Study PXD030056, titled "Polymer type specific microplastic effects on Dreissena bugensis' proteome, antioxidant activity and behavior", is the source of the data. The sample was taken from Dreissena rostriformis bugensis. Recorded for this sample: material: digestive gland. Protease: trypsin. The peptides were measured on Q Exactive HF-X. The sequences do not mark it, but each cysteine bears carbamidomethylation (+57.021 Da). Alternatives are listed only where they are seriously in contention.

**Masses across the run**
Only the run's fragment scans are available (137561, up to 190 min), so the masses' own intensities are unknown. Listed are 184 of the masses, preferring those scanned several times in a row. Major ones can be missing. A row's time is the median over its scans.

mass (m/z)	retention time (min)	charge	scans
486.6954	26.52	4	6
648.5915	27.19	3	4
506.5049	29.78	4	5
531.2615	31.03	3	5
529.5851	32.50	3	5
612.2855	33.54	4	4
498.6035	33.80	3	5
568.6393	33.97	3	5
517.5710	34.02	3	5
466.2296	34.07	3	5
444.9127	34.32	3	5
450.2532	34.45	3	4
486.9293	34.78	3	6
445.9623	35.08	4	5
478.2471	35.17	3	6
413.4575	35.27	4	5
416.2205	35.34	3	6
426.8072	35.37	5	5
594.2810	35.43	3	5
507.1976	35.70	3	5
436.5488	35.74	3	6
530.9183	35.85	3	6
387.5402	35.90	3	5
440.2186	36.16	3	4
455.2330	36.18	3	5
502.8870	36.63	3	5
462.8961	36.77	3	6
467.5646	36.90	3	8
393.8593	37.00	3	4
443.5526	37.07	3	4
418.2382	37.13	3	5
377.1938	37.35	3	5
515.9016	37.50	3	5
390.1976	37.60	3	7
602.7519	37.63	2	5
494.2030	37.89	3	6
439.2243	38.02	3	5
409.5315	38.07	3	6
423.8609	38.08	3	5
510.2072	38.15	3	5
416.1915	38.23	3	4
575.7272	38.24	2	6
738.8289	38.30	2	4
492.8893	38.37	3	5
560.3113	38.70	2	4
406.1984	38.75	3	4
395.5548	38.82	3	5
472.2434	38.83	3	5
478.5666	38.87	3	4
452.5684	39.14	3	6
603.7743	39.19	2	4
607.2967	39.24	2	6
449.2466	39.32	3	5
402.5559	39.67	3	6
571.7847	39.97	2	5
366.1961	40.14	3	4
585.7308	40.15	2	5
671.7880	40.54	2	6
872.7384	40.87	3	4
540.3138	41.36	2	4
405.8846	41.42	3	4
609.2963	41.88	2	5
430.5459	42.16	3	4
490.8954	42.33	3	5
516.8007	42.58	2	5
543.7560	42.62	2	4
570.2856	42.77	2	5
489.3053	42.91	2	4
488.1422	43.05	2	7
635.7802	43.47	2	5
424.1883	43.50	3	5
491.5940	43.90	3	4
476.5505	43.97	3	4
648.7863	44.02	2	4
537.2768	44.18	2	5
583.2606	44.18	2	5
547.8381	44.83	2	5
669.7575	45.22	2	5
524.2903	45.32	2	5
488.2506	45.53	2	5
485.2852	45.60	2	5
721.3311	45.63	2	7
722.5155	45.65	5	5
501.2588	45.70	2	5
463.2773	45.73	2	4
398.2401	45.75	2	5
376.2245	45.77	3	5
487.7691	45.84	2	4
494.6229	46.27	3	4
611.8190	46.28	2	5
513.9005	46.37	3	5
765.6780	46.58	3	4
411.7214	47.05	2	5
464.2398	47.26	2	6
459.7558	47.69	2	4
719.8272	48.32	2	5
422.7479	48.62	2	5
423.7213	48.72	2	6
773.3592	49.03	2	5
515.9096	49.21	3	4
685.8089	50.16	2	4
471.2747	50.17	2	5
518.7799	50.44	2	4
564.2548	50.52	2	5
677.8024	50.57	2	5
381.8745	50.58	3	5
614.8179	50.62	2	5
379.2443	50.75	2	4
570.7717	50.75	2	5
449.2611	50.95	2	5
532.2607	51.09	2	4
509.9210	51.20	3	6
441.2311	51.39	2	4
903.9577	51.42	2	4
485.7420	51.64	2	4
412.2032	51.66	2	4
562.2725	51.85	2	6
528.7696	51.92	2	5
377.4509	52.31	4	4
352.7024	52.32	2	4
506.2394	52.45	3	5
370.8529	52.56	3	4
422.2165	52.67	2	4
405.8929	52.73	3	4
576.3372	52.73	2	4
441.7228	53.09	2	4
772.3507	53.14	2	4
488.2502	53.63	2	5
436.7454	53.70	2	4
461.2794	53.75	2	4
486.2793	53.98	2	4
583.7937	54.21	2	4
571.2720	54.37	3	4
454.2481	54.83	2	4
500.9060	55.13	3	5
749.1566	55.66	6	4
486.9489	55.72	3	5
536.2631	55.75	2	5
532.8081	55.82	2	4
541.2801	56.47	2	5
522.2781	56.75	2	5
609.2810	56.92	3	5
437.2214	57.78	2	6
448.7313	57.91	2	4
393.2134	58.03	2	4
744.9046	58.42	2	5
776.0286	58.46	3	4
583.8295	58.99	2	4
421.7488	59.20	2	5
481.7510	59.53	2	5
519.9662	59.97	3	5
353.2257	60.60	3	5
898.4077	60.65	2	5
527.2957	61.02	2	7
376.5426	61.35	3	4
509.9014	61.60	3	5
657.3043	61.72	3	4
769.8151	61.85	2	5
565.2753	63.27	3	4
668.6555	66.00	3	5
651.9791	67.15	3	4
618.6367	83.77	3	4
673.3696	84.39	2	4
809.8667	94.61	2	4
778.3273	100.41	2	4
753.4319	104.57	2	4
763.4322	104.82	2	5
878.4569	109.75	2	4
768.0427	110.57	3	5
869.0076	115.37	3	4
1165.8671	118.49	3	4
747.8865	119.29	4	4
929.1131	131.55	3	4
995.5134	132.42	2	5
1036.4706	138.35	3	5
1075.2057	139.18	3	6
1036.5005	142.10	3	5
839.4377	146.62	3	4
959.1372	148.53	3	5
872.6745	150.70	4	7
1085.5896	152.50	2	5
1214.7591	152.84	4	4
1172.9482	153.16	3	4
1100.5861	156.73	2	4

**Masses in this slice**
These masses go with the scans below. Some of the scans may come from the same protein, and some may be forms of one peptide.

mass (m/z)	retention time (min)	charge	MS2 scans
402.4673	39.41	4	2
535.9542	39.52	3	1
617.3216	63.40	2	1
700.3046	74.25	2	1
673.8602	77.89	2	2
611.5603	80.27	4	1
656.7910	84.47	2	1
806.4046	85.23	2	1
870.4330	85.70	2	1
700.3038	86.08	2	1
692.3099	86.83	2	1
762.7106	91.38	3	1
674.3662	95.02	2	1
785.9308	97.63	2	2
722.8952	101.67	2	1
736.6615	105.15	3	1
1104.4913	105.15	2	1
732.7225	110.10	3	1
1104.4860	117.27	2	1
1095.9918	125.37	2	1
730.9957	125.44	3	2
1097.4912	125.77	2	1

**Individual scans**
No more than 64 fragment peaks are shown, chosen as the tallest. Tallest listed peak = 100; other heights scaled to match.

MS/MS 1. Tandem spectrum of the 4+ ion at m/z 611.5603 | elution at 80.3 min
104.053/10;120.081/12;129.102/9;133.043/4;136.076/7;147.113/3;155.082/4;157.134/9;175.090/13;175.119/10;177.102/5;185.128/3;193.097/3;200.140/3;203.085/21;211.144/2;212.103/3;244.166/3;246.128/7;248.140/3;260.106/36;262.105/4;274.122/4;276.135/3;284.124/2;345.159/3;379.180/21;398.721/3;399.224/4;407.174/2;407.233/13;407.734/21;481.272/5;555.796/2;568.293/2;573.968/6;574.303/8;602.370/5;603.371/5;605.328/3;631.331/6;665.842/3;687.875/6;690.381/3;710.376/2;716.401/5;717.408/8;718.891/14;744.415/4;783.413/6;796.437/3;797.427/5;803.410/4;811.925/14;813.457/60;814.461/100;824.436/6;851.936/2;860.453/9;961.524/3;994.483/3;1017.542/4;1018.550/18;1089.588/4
Peptide: QVGYTSSPGEGGIVNFKEFNRR as its M+1 isotope
Certainty: 90%
Protein: Translocon-associated protein subunit beta (DPMN_114027, A0A9D4KIL4, Dreissena polymorpha)
Assignments:
| m/z | ion |
|---|---|
| 120.081 | F immonium |
| 136.076 | Y immonium |
| 175.119 | y1 |
| 200.140 | a2 |
| 555.796 | y8²⁺ |
| 573.968 | y15³⁺ |
| 574.303 | y15³⁺ isotope |
| 605.328 | y9²⁺ |
| 690.381 | y11²⁺ |
| 710.376 | y12-NH3²⁺ |
| 718.891 | y12²⁺ |
| 783.413 | y13²⁺ |
| 803.410 | y14-NH3²⁺ |
| 811.925 | y14²⁺ |
| 851.936 | y15-NH3²⁺ |
| 860.453 | y15²⁺ |

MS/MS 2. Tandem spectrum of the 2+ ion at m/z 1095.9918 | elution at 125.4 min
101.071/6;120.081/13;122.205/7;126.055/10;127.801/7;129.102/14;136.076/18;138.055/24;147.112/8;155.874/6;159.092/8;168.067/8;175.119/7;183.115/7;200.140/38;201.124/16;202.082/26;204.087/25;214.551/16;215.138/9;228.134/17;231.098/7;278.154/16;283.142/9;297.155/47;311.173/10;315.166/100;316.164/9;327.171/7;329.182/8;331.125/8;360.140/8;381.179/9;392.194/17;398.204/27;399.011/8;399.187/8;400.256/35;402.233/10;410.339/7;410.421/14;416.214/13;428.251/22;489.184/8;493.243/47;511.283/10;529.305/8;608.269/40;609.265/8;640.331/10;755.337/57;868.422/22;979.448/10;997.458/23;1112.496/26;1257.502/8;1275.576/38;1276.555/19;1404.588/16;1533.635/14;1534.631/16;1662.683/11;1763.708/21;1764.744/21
Peptide: ISNITEEEYDELFDTNMK
Certainty: 99%
Protein: Ketoreductase domain-containing protein (DPMN_145135, A0A9D4IX74, Dreissena polymorpha)
Assignments:
| m/z | ion |
|---|---|
| 120.081 | F immonium |
| 129.102 | y1-H2O |
| 136.076 | Y immonium |
| 147.112 | y1 |
| 183.115 | b2-H2O |
| 200.140 | internal NI-CO |
| 201.124 | b2 |
| 202.082 | internal SN |
| 215.138 | internal IT |
| 228.134 | internal NI |
| 231.098 | internal TE |
| 278.154 | y2 |
| 297.155 | b3-H2O |
| 311.173 | internal NIT-H2O |
| 315.166 | b3 |
| 329.182 | internal NIT |
| 331.125 | internal DTN |
| 360.140 | internal TEE |
| 392.194 | y3 |
| 400.256 | a4 |
| 416.214 | internal SNIT |
| 428.251 | b4 |
| 489.184 | internal TEEE |
| 493.243 | y4 |
| 511.283 | b5-H2O |
| 529.305 | b5 |
| 608.269 | y5 |
| 640.331 | b6-H2O |
| 755.337 | y6 |
| 868.422 | y7 |
| 979.448 | y8-H2O |
| 997.458 | y8 |
| 1112.496 | y9 |
| 1275.576 | y10 |
| 1404.588 | y11 |
| 1533.635 | y12 |
| 1534.631 | y12 isotope |
| 1662.683 | y13 |
| 1763.708 | y14 |

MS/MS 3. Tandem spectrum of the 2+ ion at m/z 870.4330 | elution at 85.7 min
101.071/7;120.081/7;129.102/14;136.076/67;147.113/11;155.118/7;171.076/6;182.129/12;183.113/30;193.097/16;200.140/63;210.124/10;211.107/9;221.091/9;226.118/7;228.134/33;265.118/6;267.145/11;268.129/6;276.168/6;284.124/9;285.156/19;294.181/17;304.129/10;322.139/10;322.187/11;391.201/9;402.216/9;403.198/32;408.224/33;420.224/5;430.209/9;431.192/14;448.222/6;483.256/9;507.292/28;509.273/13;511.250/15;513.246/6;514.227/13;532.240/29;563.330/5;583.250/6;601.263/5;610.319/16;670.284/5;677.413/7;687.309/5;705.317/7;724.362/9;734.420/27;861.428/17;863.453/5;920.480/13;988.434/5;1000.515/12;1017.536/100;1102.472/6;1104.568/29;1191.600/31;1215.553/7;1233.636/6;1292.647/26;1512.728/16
Peptide: QVGYTSSPGEGGIVNFK
Certainty: 99%
Protein: Translocon-associated protein subunit beta (DPMN_114027, A0A9D4KIL4, Dreissena polymorpha)
Assignments:
| m/z | ion |
|---|---|
| 101.071 | a1 |
| 120.081 | F immonium |
| 129.102 | y1-H2O |
| 136.076 | Y immonium |
| 147.113 | y1 |
| 193.097 | internal GY-CO |
| 200.140 | a2 |
| 210.124 | b2-H2O |
| 211.107 | b2-NH3 |
| 221.091 | internal GY |
| 228.134 | b2 |
| 265.118 | internal YT |
| 267.145 | b3-H2O |
| 268.129 | b3-NH3 |
| 276.168 | y2-H2O |
| 284.124 | internal PGE |
| 285.156 | b3 |
| 294.181 | y2 |
| 304.129 | internal GYT-H2O |
| 322.139 | internal GYT |
| 391.201 | y3-NH3 |
| 408.224 | y3 |
| 420.224 | a4 |
| 430.209 | b4-H2O |
| 431.192 | b4-NH3 |
| 448.222 | b4 |
| 507.292 | y4 |
| 509.273 | y10²⁺ |
| 511.250 | internal PGEGGI |
| 532.240 | b5-NH3 |
| 705.317 | b7-H2O |
| 734.420 | y7 |
| 861.428 | p-H2O²⁺ |
| 920.480 | y9 |
| 988.434 | b10-H2O |
| 1000.515 | y10-NH3 |
| 1017.536 | y10 |
| 1102.472 | b12-H2O |
| 1104.568 | y11 |
| 1191.600 | y12 |
| 1215.553 | b13-H2O |
| 1292.647 | y13 |
| 1512.728 | y15 |

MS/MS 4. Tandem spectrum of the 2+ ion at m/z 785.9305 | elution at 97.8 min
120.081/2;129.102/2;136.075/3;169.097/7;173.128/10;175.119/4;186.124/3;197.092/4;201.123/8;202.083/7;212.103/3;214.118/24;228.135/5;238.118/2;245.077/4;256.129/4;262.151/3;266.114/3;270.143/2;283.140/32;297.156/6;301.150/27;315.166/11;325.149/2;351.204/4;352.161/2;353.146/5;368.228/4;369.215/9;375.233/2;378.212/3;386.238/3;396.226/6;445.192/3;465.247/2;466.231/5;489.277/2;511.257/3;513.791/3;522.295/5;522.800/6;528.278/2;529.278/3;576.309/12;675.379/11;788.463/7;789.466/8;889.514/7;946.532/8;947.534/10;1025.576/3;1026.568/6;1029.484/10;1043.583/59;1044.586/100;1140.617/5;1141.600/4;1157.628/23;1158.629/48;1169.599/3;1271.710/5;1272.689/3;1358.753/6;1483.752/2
Peptide: VNSINPGTIVSNISR
Certainty: 99%
Protein: Ketoreductase domain-containing protein (DPMN_145135, A0A9D4IX74, Dreissena polymorpha)
Assignments:
| m/z | ion |
|---|---|
| 173.128 | internal SI-CO |
| 175.119 | y1 |
| 186.124 | a2 |
| 197.092 | b2-NH3 |
| 201.123 | internal SI |
| 202.083 | internal NS |
| 212.103 | internal NP |
| 214.118 | b2 |
| 228.135 | internal IN |
| 238.118 | internal PGT-H2O |
| 256.129 | internal PGT |
| 262.151 | y2 |
| 283.140 | b3-H2O |
| 297.156 | internal NSI-H2O |
| 301.150 | b3 |
| 315.166 | internal NSI |
| 369.215 | internal PGTI |
| 375.233 | y3 |
| 396.226 | b4-H2O |
| 489.277 | y4 |
| 522.295 | y10²⁺ |
| 528.278 | b5 |
| 576.309 | y5 |
| 675.379 | y6 |
| 788.463 | y7 |
| 889.514 | y8 |
| 946.532 | y9 |
| 1025.576 | y10-H2O |
| 1043.583 | y10 |
| 1157.628 | y11 |

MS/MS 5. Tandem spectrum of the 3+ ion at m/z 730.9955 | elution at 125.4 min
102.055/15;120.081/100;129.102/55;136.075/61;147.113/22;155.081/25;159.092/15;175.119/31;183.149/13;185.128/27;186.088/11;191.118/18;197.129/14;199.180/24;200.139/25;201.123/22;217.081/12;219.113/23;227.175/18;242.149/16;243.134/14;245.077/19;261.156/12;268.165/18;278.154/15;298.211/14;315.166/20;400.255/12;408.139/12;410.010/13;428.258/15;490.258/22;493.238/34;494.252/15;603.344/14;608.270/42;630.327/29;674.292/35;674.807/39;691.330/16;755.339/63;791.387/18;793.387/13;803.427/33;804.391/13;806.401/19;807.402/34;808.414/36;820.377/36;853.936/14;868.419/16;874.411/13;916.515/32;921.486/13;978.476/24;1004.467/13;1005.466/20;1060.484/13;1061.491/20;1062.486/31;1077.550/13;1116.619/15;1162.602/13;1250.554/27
Same neutral mass as scan 2, in a different charge state and at about the same time. Shared peaks include scan 2's b2, b3, y1, y2, y5, y6 and y7.
Peptide: ISNITEEEYDELFDTNMK
Certainty: 99%
Protein: Ketoreductase domain-containing protein (DPMN_145135, A0A9D4IX74, Dreissena polymorpha)
Assignments:
| m/z | ion |
|---|---|
| 102.055 | E immonium |
| 120.081 | F immonium |
| 129.102 | y1-H2O |
| 136.075 | Y immonium |
| 147.113 | y1 |
| 201.123 | b2 |
| 278.154 | y2 |
| 315.166 | b3 |
| 408.139 | internal EYD |
| 608.270 | y5 |
| 755.339 | y6 |
| 868.419 | y7 |

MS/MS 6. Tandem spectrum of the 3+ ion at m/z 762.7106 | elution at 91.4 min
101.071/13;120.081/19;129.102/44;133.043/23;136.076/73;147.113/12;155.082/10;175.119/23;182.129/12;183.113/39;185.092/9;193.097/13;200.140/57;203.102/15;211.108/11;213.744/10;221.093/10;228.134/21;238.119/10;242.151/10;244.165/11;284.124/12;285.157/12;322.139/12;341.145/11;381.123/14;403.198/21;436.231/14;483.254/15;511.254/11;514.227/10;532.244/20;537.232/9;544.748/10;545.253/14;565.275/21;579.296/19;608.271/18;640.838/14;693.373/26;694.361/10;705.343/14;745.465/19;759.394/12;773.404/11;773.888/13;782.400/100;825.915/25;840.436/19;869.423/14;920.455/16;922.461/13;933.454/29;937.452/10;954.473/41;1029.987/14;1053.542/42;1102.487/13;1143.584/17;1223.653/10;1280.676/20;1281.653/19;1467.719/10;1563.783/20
Against scan 3, this peptide measures about 546.26 Da heavier. Recurring here: scan 3's b2 and b3. Moved by the same mass: scan 3's y1 to 693.373 (y5 here), y2 to 840.436 (y6 here), y3 to 954.473 (y7 here), y4 to 1053.542 (y8 here), y7 to 1280.676 (y11 here).
Peptide: QVGYTSSPGEGGIVNFKEFNR
Certainty: 99%
Protein: Translocon-associated protein subunit beta (DPMN_114027, A0A9D4KIL4, Dreissena polymorpha)
Assignments:
| m/z | ion |
|---|---|
| 101.071 | a1 |
| 120.081 | F immonium |
| 136.076 | Y immonium |
| 155.082 | internal PG |
| 175.119 | y1 |
| 185.092 | internal SP |
| 193.097 | internal GY-CO |
| 200.140 | a2 |
| 211.108 | b2-NH3 |
| 221.093 | internal GY |
| 228.134 | b2 |
| 284.124 | internal PGE |
| 285.157 | b3 |
| 322.139 | internal GYT |
| 341.145 | internal PGEG |
| 436.231 | y3 |
| 511.254 | internal PGEGGI |
| 532.244 | b5-NH3 |
| 565.275 | y4 |
| 640.838 | y11²⁺ |
| 693.373 | y5 |
| 773.404 | y14-H2O²⁺ |
| 773.888 | y14-NH3²⁺ |
| 782.400 | y14²⁺ |
| 825.915 | y15²⁺ |
| 840.436 | y6 |
| 869.423 | y16²⁺ |
| 937.452 | y7-NH3 |
| 954.473 | y7 |
| 1029.987 | y19²⁺ |
| 1053.542 | y8 |
| 1102.487 | b12-H2O |
| 1223.653 | y10 |
| 1280.676 | y11 |
| 1563.783 | y14 |

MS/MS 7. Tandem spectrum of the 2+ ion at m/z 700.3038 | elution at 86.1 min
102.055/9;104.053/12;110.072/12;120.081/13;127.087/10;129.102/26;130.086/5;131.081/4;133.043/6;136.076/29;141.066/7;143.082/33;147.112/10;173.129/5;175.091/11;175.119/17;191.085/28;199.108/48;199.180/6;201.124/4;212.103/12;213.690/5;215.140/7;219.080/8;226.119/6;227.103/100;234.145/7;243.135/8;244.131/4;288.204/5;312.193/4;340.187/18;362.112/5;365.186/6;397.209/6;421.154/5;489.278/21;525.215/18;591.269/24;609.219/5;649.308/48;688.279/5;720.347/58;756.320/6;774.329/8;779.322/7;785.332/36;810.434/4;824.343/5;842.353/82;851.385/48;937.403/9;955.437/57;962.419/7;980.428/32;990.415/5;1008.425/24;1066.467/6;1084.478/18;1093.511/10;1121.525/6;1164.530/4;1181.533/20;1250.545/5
Peptide: AM(+15.99)PEIGPYCMSK
Certainty: 99%
Protein: Ketoreductase domain-containing protein (DPMN_145135, A0A9D4IX74, Dreissena polymorpha)
Assignments:
| m/z | ion |
|---|---|
| 102.055 | E immonium |
| 104.053 | M immonium |
| 129.102 | y1-H2O |
| 130.086 | y1-NH3 |
| 133.043 | C(cam) immonium |
| 136.076 | Y immonium |
| 147.112 | y1 |
| 191.085 | a2 |
| 219.080 | b2 |
| 234.145 | y2 |
| 340.187 | internal PEI |
| 365.186 | y3 |
| 397.209 | internal PEIG |
| 421.154 | internal PYC |
| 525.215 | y4 |
| 591.269 | y10²⁺ |
| 688.279 | y5 |
| 785.332 | y6 |
| 824.343 | y7-H2O |
| 842.353 | y7 |
| 955.437 | y8 |
| 1066.467 | y9-H2O |
| 1084.478 | y9 |
| 1181.533 | y10 |

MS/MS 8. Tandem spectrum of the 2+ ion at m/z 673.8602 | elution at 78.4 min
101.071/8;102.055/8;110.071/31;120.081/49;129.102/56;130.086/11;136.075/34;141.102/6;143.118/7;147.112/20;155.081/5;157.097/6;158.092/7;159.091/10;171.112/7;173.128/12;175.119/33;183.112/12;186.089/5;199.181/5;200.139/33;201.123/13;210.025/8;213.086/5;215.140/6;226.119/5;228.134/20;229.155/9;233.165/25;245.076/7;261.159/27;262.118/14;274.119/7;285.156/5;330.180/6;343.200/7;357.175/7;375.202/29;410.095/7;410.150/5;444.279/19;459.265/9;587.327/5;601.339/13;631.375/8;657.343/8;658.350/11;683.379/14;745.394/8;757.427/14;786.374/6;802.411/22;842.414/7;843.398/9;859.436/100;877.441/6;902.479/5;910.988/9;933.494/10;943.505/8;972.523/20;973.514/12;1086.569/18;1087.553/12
Peptide: IFNIGGSAAQNVR
Certainty: 99%
Protein: Translocon-associated protein subunit beta (DPMN_114027, A0A9D4KIL4, Dreissena polymorpha)
Assignments:
| m/z | ion |
|---|---|
| 101.071 | Q immonium |
| 120.081 | F immonium |
| 158.092 | y1-NH3 |
| 175.119 | y1 |
| 228.134 | internal IGG |
| 233.165 | a2 |
| 261.159 | b2 |
| 285.156 | internal NIG |
| 375.202 | b3 |
| 587.327 | y5 |
| 745.394 | y7 |
| 802.411 | y8 |
| 842.414 | y9-NH3 |
| 859.436 | y9 |
| 972.523 | y10 |
| 1086.569 | y11 |

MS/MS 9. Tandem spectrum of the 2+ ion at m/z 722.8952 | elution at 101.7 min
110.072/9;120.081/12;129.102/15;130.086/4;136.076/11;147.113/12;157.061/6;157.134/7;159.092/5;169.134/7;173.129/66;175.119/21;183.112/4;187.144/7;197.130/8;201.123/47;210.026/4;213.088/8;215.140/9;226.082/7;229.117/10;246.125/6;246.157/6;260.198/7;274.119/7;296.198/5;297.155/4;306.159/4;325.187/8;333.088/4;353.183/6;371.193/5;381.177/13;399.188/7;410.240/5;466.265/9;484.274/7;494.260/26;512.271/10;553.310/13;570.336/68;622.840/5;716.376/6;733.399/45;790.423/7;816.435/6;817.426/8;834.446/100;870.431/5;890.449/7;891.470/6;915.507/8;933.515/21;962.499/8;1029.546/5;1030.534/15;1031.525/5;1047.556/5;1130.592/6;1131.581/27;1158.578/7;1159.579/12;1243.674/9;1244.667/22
Peptide: LSLTGRSAENLQR
Certainty: 80%
Lower-ranked matches: something else (20%)
Protein: Ketoreductase domain-containing protein (DPMN_145135, A0A9D4IX74, Dreissena polymorpha), if the peptide is right
Assignments:
| m/z | ion |
|---|---|
| 173.129 | a2 |
| 175.119 | y1 |
| 183.112 | b2-H2O |
| 201.123 | b2 |
| 296.198 | b3-H2O |
| 622.840 | y11²⁺ |
| 817.426 | y7 |
| 915.507 | b9 |
| 1029.546 | b10 |
| 1030.534 | y9 |
| 1131.581 | y10 |
| 1244.667 | y11 |

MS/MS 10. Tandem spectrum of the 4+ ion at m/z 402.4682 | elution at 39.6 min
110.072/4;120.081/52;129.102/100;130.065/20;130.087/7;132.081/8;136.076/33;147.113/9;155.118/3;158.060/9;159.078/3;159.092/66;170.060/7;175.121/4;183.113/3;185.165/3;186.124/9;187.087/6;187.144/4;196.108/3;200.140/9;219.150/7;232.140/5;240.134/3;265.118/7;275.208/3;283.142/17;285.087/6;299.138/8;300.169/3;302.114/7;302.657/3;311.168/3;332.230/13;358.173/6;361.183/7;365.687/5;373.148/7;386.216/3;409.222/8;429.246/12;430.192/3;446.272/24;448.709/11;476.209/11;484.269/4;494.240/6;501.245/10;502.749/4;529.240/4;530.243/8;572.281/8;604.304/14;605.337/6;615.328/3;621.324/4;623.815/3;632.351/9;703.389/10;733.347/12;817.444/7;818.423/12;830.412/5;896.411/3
Peptide: FVIGDKEPVHAHTR as its M+1 isotope
Certainty: 45%
Lower-ranked matches: something else (55%)
Protein: Small acidic protein (DPMN_052663, A0A9D4CLE0, Dreissena polymorpha), if the peptide is right
Assignments:
| m/z | ion |
|---|---|
| 110.072 | H immonium |
| 120.081 | F immonium |
| 175.121 | y1 |
| 219.150 | a2 |
| 311.168 | y5²⁺ |
| 332.230 | a3 |
| 409.222 | y7²⁺ |
| 484.269 | y4 |
| 604.304 | y5-NH3 |
| 621.324 | y5 |
| 623.815 | y11²⁺ |
| 817.444 | y7 |

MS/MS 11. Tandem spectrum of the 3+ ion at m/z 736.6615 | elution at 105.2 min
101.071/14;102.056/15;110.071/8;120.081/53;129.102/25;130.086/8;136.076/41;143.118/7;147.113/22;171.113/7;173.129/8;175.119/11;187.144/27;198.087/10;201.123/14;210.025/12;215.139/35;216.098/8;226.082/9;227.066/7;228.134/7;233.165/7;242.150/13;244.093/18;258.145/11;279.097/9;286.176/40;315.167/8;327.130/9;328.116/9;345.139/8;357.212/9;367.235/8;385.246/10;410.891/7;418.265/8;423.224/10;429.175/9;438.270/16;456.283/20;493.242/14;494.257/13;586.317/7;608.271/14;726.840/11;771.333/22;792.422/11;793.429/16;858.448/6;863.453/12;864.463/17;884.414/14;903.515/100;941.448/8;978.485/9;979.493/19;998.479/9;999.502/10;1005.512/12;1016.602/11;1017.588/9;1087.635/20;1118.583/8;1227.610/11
Peptide: ISNITEEEYDELFDTNM(+15.99)K as its M+1 isotope
Certainty: 80%
Lower-ranked matches: something else (20%)
Protein: Ketoreductase domain-containing protein (DPMN_145135, A0A9D4IX74, Dreissena polymorpha), if the peptide is right
Assignments:
| m/z | ion |
|---|---|
| 102.056 | E immonium |
| 120.081 | F immonium |
| 129.102 | y1-H2O |
| 130.086 | y1-NH3 |
| 136.076 | Y immonium |
| 147.113 | y1 |
| 173.129 | a2 |
| 201.123 | b2 |
| 315.167 | b3 |
| 771.333 | y6 |
| 884.414 | y7 |

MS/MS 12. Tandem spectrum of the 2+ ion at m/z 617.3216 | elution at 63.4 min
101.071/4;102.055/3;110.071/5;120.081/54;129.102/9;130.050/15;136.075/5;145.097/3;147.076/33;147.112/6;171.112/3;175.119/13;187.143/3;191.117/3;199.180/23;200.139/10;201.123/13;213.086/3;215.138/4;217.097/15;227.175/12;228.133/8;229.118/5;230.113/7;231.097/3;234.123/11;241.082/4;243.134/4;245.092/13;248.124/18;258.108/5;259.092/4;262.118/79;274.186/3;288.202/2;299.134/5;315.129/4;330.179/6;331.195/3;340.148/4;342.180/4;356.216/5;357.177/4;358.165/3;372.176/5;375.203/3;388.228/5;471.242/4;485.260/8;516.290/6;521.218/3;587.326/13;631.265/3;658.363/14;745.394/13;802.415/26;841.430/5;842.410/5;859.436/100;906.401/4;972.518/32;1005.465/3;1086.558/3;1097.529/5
Compared with scan 8, the neutral mass is about 113.08 Da lighter. The peaks in common include that scan's y1, y5, y7, y8, y9, y10 and y11. Shifted by that mass: scan 8's b3 to 262.118 (b2 here).
Peptide: FNIGGSAAQNVR
Certainty: 99%
Protein: Translocon-associated protein subunit beta (DPMN_114027, A0A9D4KIL4, Dreissena polymorpha)
Assignments:
| m/z | ion |
|---|---|
| 101.071 | Q immonium |
| 120.081 | F immonium |
| 171.112 | internal IG |
| 175.119 | y1 |
| 200.139 | internal NI-CO |
| 228.133 | internal NI |
| 230.113 | internal SAA |
| 234.123 | a2 |
| 245.092 | b2-NH3 |
| 262.118 | b2 |
| 274.186 | y2 |
| 375.203 | b3 |
| 388.228 | y3 |
| 516.290 | y4 |
| 587.326 | y5 |
| 658.363 | y6 |
| 745.394 | y7 |
| 802.415 | y8 |
| 841.430 | y9-H2O |
| 842.410 | y9-NH3 |
| 859.436 | y9 |
| 972.518 | y10 |
| 1086.558 | y11 |

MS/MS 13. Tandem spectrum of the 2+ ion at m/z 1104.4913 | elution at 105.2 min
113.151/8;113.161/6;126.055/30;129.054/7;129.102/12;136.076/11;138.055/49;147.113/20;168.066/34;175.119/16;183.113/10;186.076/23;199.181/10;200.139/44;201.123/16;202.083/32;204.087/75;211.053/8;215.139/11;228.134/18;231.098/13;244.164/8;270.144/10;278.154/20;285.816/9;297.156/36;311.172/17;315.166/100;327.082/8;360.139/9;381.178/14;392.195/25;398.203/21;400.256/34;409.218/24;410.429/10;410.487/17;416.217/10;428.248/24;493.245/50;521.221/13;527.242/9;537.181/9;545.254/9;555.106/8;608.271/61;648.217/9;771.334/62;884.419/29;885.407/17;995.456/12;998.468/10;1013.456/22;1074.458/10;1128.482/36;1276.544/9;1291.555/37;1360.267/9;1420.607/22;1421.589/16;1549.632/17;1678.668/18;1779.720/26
Peptide: ISNITEEEYDELFDTNM(+15.99)K as its M+1 isotope
Certainty: 99%
Protein: Ketoreductase domain-containing protein (DPMN_145135, A0A9D4IX74, Dreissena polymorpha)
Assignments:
| m/z | ion |
|---|---|
| 129.102 | y1-H2O |
| 136.076 | Y immonium |
| 147.113 | y1 |
| 183.113 | b2-H2O |
| 201.123 | b2 |
| 297.156 | b3-H2O |
| 315.166 | b3 |
| 360.139 | internal TEE |
| 400.256 | a4 |
| 428.248 | b4 |
| 521.221 | internal YDEL |
| 537.181 | internal EEYD |
| 771.334 | y6 |
| 884.419 | y7 |
| 995.456 | y8-H2O |
| 1013.456 | y8 |
| 1128.482 | y9 |
| 1291.555 | y10 |
| 1420.607 | y11 |
| 1549.632 | y12 |
| 1678.668 | y13 |
| 1779.720 | y14 |

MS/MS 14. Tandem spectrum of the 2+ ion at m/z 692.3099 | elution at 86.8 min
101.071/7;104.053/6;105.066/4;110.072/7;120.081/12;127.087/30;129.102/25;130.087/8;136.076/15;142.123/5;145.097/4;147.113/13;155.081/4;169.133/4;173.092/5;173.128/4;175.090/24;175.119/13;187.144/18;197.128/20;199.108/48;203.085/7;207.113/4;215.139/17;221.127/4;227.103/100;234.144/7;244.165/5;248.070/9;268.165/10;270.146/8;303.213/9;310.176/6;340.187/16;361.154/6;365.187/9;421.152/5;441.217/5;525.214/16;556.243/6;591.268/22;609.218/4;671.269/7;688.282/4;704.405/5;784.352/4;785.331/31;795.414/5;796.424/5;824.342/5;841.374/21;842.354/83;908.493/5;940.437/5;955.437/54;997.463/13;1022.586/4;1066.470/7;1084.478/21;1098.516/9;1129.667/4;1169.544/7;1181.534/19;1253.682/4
Relative to scan 7, this peptide measures about 15.99 Da lighter. Shared peaks include that scan's y4, y5, y6, y7, y8, y9, y10 and y10²⁺.
Peptide: AMPEIGPYCMSK
Certainty: 99%
Protein: Ketoreductase domain-containing protein (DPMN_145135, A0A9D4IX74, Dreissena polymorpha)
Assignments:
| m/z | ion |
|---|---|
| 104.053 | M immonium |
| 127.087 | internal GP-CO |
| 129.102 | y1-H2O |
| 130.087 | y1-NH3 |
| 136.076 | Y immonium |
| 147.113 | y1 |
| 155.081 | internal GP |
| 175.090 | a2 |
| 199.108 | internal PE-CO |
| 203.085 | b2 |
| 227.103 | internal PE |
| 234.144 | y2 |
| 268.165 | internal IGP |
| 340.187 | internal PEI |
| 365.187 | y3 |
| 421.152 | internal PYC |
| 525.214 | y4 |
| 591.268 | y10²⁺ |
| 688.282 | y5 |
| 785.331 | y6 |
| 824.342 | y7-H2O |
| 842.354 | y7 |
| 955.437 | y8 |
| 1066.470 | y9-H2O |
| 1084.478 | y9 |
| 1181.534 | y10 |

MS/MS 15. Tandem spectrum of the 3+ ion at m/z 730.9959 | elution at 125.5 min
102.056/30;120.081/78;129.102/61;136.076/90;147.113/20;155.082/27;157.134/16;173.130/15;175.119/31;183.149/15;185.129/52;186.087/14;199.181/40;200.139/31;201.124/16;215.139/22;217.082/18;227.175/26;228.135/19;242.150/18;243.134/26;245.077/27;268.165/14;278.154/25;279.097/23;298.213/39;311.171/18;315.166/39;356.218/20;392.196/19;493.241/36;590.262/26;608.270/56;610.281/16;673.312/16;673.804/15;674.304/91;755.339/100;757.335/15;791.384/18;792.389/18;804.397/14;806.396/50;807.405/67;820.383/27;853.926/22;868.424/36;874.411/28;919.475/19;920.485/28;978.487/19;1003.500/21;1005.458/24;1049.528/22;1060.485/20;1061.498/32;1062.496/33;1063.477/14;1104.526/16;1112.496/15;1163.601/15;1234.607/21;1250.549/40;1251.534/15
Same precursor as scan 5 and at about the same time. Recurring here: scan 5's b2, b3, y1, y2, y5, y6 and y7.
Peptide: ISNITEEEYDELFDTNMK
Certainty: 99%
Protein: Ketoreductase domain-containing protein (DPMN_145135, A0A9D4IX74, Dreissena polymorpha)
Assignments:
| m/z | ion |
|---|---|
| 102.056 | E immonium |
| 120.081 | F immonium |
| 129.102 | y1-H2O |
| 136.076 | Y immonium |
| 147.113 | y1 |
| 173.130 | a2 |
| 201.124 | b2 |
| 278.154 | y2 |
| 315.166 | b3 |
| 392.196 | y3 |
| 493.241 | y4 |
| 590.262 | y5-H2O |
| 608.270 | y5 |
| 755.339 | y6 |
| 868.424 | y7 |
| 1112.496 | y9 |

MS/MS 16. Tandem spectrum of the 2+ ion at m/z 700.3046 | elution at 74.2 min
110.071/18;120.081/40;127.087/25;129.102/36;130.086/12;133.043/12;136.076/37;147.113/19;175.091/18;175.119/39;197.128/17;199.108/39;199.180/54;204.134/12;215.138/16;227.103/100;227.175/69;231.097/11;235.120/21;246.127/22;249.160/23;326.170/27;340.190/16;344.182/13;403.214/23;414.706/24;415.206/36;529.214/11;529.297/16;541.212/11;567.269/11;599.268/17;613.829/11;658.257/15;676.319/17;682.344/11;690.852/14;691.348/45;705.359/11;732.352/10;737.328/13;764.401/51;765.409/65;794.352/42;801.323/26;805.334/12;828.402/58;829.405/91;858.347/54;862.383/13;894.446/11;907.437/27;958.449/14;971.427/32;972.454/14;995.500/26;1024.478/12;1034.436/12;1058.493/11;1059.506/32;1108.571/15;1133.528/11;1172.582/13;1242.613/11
Compared with scan 14, this peptide measures about 15.99 Da heavier. Shared peaks include scan 14's y1. Moved by the same mass, divided by the ion's charge: that scan's y4 to 541.212, y6 to 801.323, y7 to 858.347, y8 to 971.427, y10²⁺ to 599.268.
Peptide: AMPEIGPYCM(+15.99)SK
Certainty: 90%
Protein: Ketoreductase domain-containing protein (DPMN_145135, A0A9D4IX74, Dreissena polymorpha)
Assignments:
| m/z | ion |
|---|---|
| 129.102 | y1-H2O |
| 130.086 | y1-NH3 |
| 133.043 | C(cam) immonium |
| 136.076 | Y immonium |
| 147.113 | y1 |
| 175.091 | a2 |
| 541.212 | y4 |
| 567.269 | y10-CH4SO²⁺ |
| 599.268 | y10²⁺ |
| 737.328 | y6-CH4SO |
| 794.352 | y7-CH4SO |
| 801.323 | y6 |
| 858.347 | y7 |
| 907.437 | y8-CH4SO |
| 971.427 | y8 |
| 1133.528 | y10-CH4SO |

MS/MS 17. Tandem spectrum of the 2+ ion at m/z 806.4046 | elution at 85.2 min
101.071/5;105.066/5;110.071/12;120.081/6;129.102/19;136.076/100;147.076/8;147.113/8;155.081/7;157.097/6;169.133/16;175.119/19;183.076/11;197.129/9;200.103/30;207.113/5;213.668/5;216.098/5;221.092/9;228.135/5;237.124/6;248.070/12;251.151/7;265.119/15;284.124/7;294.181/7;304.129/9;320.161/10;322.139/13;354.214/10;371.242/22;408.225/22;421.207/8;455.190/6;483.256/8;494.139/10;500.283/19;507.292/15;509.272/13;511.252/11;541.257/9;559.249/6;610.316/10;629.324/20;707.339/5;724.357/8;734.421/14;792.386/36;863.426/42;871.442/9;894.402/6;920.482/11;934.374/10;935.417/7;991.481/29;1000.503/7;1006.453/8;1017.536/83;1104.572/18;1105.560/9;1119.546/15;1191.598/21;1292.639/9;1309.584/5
Relative to scan 3, the neutral mass is about 128.06 Da lighter. The peaks in common include that scan's y4, y7, y9, y10, y10²⁺, y11, y12 and y13. Moved by the same mass: scan 3's b3 to 157.097 (b2 here), b4 to 320.161 (b3 here).
Peptide: VGYTSSPGEGGIVNFK
Certainty: 99%
Protein: Translocon-associated protein subunit beta (DPMN_114027, A0A9D4KIL4, Dreissena polymorpha)
Assignments:
| m/z | ion |
|---|---|
| 120.081 | F immonium |
| 129.102 | a2 |
| 136.076 | Y immonium |
| 147.113 | y1 |
| 155.081 | internal PG |
| 157.097 | b2 |
| 221.092 | internal GY |
| 228.135 | internal GGI |
| 237.124 | internal YT-CO |
| 265.119 | internal YT |
| 284.124 | internal PGE |
| 294.181 | y2 |
| 304.129 | internal GYT-H2O |
| 320.161 | b3 |
| 322.139 | internal GYT |
| 408.225 | y3 |
| 421.207 | b4 |
| 507.292 | y4 |
| 509.272 | y10²⁺ |
| 511.252 | internal PGEGGI |
| 734.421 | y7 |
| 920.482 | y9 |
| 935.417 | b10 |
| 1000.503 | y10-NH3 |
| 1017.536 | y10 |
| 1104.572 | y11 |
| 1191.598 | y12 |
| 1292.639 | y13 |

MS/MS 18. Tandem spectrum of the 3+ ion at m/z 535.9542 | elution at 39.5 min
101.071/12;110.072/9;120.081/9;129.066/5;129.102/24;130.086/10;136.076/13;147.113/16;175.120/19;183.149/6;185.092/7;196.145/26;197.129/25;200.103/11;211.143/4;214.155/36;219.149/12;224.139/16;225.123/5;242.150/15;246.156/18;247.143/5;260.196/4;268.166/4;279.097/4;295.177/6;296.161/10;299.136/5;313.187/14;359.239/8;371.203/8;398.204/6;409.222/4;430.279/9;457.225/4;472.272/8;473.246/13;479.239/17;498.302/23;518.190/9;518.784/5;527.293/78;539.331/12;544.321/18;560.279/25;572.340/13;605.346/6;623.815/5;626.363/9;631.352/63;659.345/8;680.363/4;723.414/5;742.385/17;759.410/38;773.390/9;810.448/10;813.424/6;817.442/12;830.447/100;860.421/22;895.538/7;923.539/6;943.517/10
Peptide: FVIGDKEPVHAHTR
Certainty: 90%
Protein: Small acidic protein (DPMN_052663, A0A9D4CLE0, Dreissena polymorpha)
Assignments:
| m/z | ion |
|---|---|
| 110.072 | H immonium |
| 120.081 | F immonium |
| 175.120 | y1 |
| 219.149 | a2 |
| 247.143 | b2 |
| 409.222 | y7²⁺ |
| 623.815 | y11²⁺ |
| 680.363 | y12²⁺ |
| 817.442 | y7 |

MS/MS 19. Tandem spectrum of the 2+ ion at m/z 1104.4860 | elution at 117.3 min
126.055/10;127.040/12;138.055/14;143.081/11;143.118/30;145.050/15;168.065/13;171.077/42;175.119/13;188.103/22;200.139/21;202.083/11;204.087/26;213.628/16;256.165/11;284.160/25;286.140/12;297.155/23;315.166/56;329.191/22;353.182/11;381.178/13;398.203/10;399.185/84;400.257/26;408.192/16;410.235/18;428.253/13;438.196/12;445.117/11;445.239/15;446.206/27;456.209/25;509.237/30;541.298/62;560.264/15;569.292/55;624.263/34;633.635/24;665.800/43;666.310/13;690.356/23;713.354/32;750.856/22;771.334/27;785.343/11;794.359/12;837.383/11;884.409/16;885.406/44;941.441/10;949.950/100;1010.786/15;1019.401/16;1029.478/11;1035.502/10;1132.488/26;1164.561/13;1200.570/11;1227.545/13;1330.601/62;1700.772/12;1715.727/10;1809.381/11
Peptide: ISNITEEEYDELFDTNM(+15.99)K as its M+1 isotope
Certainty: 90%
Protein: Ketoreductase domain-containing protein (DPMN_145135, A0A9D4IX74, Dreissena polymorpha)
Assignments:
| m/z | ion |
|---|---|
| 297.155 | b3-H2O |
| 315.166 | b3 |
| 400.257 | a4 |
| 408.192 | y3 |
| 410.235 | b4-H2O |
| 428.253 | b4 |
| 445.239 | y4-CH4SO |
| 509.237 | y4 |
| 560.264 | y5-CH4SO |
| 624.263 | y5 |
| 771.334 | y6 |
| 884.409 | y7 |
| 885.406 | y7 isotope |
| 1227.545 | y10-CH4SO |
| 1715.727 | y14-CH4SO |

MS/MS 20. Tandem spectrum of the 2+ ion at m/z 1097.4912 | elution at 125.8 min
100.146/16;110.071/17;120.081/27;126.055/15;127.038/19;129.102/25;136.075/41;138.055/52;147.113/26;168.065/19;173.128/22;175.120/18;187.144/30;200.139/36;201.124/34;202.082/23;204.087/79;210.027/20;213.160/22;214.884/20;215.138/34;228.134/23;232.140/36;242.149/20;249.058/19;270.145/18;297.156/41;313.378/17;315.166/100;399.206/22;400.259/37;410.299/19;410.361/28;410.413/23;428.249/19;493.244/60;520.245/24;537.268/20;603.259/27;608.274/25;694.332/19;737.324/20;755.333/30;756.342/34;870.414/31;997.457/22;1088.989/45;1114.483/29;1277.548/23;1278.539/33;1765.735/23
Peptide: ISNITEEEYDELFDTNMK as its M+3 isotope
Certainty: 90%
Protein: Ketoreductase domain-containing protein (DPMN_145135, A0A9D4IX74, Dreissena polymorpha)
Assignments:
| m/z | ion |
|---|---|
| 120.081 | F immonium |
| 129.102 | y1-H2O |
| 136.075 | Y immonium |
| 147.113 | y1 |
| 173.128 | a2 |
| 201.124 | b2 |
| 297.156 | b3-H2O |
| 315.166 | b3 |
| 428.249 | b4 |
| 493.244 | y4 |
| 608.274 | y5 |
| 737.324 | y6-H2O |
| 755.333 | y6 |
| 756.342 | y6 isotope |
| 997.457 | y8 |

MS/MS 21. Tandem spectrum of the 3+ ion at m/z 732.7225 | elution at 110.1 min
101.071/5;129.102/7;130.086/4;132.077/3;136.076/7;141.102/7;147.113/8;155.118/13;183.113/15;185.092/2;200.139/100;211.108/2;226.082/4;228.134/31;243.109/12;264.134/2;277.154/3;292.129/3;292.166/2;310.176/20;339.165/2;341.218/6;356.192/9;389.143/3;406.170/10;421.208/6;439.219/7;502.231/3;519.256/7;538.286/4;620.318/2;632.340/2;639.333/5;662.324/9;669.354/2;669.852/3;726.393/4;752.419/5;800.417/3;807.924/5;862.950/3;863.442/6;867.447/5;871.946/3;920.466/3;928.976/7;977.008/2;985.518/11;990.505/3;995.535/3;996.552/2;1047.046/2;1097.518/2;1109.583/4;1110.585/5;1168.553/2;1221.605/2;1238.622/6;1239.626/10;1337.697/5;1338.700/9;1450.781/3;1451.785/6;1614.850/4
Peptide: NILNQYLVENKDLTVEYK
Certainty: 99%
Protein: Translocon-associated protein subunit beta (DPMN_114027, A0A9D4KIL4, Dreissena polymorpha)
Assignments:
| m/z | ion |
|---|---|
| 101.071 | Q immonium |
| 129.102 | y1-H2O |
| 130.086 | y1-NH3 |
| 136.076 | Y immonium |
| 147.113 | y1 |
| 200.139 | a2 |
| 211.108 | b2-NH3 |
| 228.134 | b2 |
| 243.109 | internal NQ |
| 264.134 | internal QY-CO |
| 277.154 | internal YL |
| 292.129 | internal QY |
| 292.166 | y2-H2O |
| 310.176 | y2 |
| 341.218 | b3 |
| 356.192 | internal LNQ |
| 406.170 | internal NQY |
| 421.208 | y3-H2O |
| 439.219 | y3 |
| 519.256 | internal LNQY |
| 538.286 | y4 |
| 639.333 | y5 |
| 669.354 | y11²⁺ |
| 669.852 | y11²⁺ isotope |
| 752.419 | y6 |
| 862.950 | y14-NH3²⁺ |
| 867.447 | y7 |
| 995.535 | y8 |
| 1109.583 | y9 |
| 1110.585 | y9 isotope |
| 1221.605 | y10-NH3 |
| 1238.622 | y10 |
| 1337.697 | y11 |
| 1450.781 | y12 |

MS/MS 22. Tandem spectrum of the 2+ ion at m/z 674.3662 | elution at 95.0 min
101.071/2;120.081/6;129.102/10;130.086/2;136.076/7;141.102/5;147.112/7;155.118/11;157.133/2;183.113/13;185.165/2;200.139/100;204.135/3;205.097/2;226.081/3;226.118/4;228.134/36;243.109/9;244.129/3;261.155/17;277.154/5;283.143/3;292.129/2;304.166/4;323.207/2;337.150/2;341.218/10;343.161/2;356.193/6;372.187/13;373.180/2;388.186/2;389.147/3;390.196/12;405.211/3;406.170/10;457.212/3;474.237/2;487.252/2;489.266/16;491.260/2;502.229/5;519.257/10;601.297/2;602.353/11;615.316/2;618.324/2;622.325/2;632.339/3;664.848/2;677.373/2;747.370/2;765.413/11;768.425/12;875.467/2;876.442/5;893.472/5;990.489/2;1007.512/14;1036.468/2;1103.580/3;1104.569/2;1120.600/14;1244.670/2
Relative to scan 21, this peptide measures about 848.43 Da lighter. The peaks in common include that scan's b2, b3 and y1. Shifted by that mass: that scan's y9 to 261.155 (y2 here), y10 to 390.196 (y3 here), y11 to 489.266 (y4 here), y12 to 602.353 (y5 here).
Peptide: NILNQYLVENK
Certainty: 99%
Protein: Translocon-associated protein subunit beta (DPMN_114027, A0A9D4KIL4, Dreissena polymorpha)
Assignments:
| m/z | ion |
|---|---|
| 101.071 | Q immonium |
| 129.102 | y1-H2O |
| 130.086 | y1-NH3 |
| 136.076 | Y immonium |
| 147.112 | y1 |
| 200.139 | a2 |
| 228.134 | b2 |
| 243.109 | internal NQ |
| 244.129 | y2-NH3 |
| 261.155 | y2 |
| 277.154 | internal YL |
| 292.129 | internal QY |
| 323.207 | b3-H2O |
| 341.218 | b3 |
| 343.161 | internal VEN |
| 356.193 | internal LNQ |
| 372.187 | y3-H2O |
| 390.196 | y3 |
| 405.211 | internal QYL |
| 406.170 | internal NQY |
| 489.266 | y4 |
| 519.257 | internal LNQY |
| 602.353 | y5 |
| 765.413 | y6 |
| 875.467 | y7-H2O |
| 876.442 | y7-NH3 |
| 893.472 | y7 |
| 990.489 | y8-NH3 |
| 1007.512 | y8 |
| 1103.580 | y9-NH3 |
| 1120.600 | y9 |

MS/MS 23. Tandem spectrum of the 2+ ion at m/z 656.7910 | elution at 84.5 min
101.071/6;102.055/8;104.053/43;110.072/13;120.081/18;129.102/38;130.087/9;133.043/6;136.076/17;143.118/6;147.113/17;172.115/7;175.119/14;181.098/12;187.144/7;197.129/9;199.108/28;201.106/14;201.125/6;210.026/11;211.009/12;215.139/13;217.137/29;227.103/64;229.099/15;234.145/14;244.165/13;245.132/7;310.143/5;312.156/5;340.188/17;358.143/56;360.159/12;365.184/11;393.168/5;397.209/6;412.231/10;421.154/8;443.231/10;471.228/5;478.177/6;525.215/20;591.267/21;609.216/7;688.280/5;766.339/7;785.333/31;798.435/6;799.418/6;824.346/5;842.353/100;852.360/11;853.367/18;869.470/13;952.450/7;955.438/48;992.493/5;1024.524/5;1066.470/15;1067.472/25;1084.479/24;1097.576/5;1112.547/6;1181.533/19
Against scan 14, the neutral mass is about 71.04 Da lighter. The peaks in common include scan 14's y4, y5, y6, y7, y8, y9, y10 and y10²⁺.
Peptide: MPEIGPYCMSK
Certainty: 99%
Protein: Ketoreductase domain-containing protein (DPMN_145135, A0A9D4IX74, Dreissena polymorpha)
Assignments:
| m/z | ion |
|---|---|
| 102.055 | E immonium |
| 104.053 | M immonium |
| 129.102 | y1-H2O |
| 130.087 | y1-NH3 |
| 133.043 | C(cam) immonium |
| 136.076 | Y immonium |
| 147.113 | y1 |
| 199.108 | internal PE-CO |
| 201.106 | a2 |
| 227.103 | internal PE |
| 229.099 | b2 |
| 234.145 | y2 |
| 340.188 | internal PEI |
| 358.143 | b3 |
| 365.184 | y3 |
| 393.168 | y6²⁺ |
| 397.209 | internal PEIG |
| 421.154 | internal PYC |
| 443.231 | a4 |
| 471.228 | b4 |
| 478.177 | internal GPYC |
| 525.215 | y4 |
| 591.267 | y10²⁺ |
| 688.280 | y5 |
| 785.333 | y6 |
| 824.346 | y7-H2O |
| 842.353 | y7 |
| 955.438 | y8 |
| 1066.470 | y9-H2O |
| 1084.479 | y9 |
| 1181.533 | y10 |

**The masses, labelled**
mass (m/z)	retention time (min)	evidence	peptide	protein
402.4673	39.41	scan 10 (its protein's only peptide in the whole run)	FVIGDKEPVHAHTR as its M+1 isotope (only a guess)	Small acidic protein (A0A9D4CLE0), if the peptide is right (rests on one peptide)
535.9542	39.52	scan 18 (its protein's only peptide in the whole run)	FVIGDKEPVHAHTR	Small acidic protein (A0A9D4CLE0) (rests on one peptide)
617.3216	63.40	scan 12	FNIGGSAAQNVR	Translocon-associated protein subunit beta (A0A9D4KIL4)
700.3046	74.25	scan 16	AMPEIGPYCM(+15.99)SK	Ketoreductase domain-containing protein (A0A9D4IX74)
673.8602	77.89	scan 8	IFNIGGSAAQNVR	Translocon-associated protein subunit beta (A0A9D4KIL4)
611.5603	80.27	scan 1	QVGYTSSPGEGGIVNFKEFNRR as its M+1 isotope	Translocon-associated protein subunit beta (A0A9D4KIL4)
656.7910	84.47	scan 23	MPEIGPYCMSK	Ketoreductase domain-containing protein (A0A9D4IX74)
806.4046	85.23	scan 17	VGYTSSPGEGGIVNFK	Translocon-associated protein subunit beta (A0A9D4KIL4)
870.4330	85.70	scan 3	QVGYTSSPGEGGIVNFK	Translocon-associated protein subunit beta (A0A9D4KIL4)
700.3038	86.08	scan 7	AM(+15.99)PEIGPYCMSK	Ketoreductase domain-containing protein (A0A9D4IX74)
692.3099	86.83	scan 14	AMPEIGPYCMSK	Ketoreductase domain-containing protein (A0A9D4IX74)
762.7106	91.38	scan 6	QVGYTSSPGEGGIVNFKEFNR	Translocon-associated protein subunit beta (A0A9D4KIL4)
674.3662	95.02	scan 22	NILNQYLVENK	Translocon-associated protein subunit beta (A0A9D4KIL4)
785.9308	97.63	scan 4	VNSINPGTIVSNISR	Ketoreductase domain-containing protein (A0A9D4IX74)
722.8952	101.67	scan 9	LSLTGRSAENLQR (uncertain)	Ketoreductase domain-containing protein (A0A9D4IX74), if the peptide is right
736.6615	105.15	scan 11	ISNITEEEYDELFDTNM(+15.99)K as its M+1 isotope (uncertain)	Ketoreductase domain-containing protein (A0A9D4IX74), if the peptide is right
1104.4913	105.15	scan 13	ISNITEEEYDELFDTNM(+15.99)K as its M+1 isotope	Ketoreductase domain-containing protein (A0A9D4IX74)
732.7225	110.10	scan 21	NILNQYLVENKDLTVEYK	Translocon-associated protein subunit beta (A0A9D4KIL4)
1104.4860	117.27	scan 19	ISNITEEEYDELFDTNM(+15.99)K as its M+1 isotope	Ketoreductase domain-containing protein (A0A9D4IX74)
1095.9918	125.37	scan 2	ISNITEEEYDELFDTNMK	Ketoreductase domain-containing protein (A0A9D4IX74)
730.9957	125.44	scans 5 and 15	ISNITEEEYDELFDTNMK	Ketoreductase domain-containing protein (A0A9D4IX74)
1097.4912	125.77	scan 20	ISNITEEEYDELFDTNMK as its M+3 isotope	Ketoreductase domain-containing protein (A0A9D4IX74)

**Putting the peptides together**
- Scans 1, 3, 6, 8, 12, 17, 21 and 22: 8 peptides of Translocon-associated protein subunit beta (DPMN_114027, A0A9D4KIL4, Dreissena polymorpha). These scans cover residues 33-63 and 127-148 of its 188 residues.
- Scans 2, 4, 5, 7, 13, 14, 15, 16, 19, 20 and 23: 4 peptides of Ketoreductase domain-containing protein (DPMN_145135, A0A9D4IX74, Dreissena polymorpha). These scans cover residues 102-119, 150-161 and 182-196 of its 269 residues. Scans 9 and 11 may belong here too.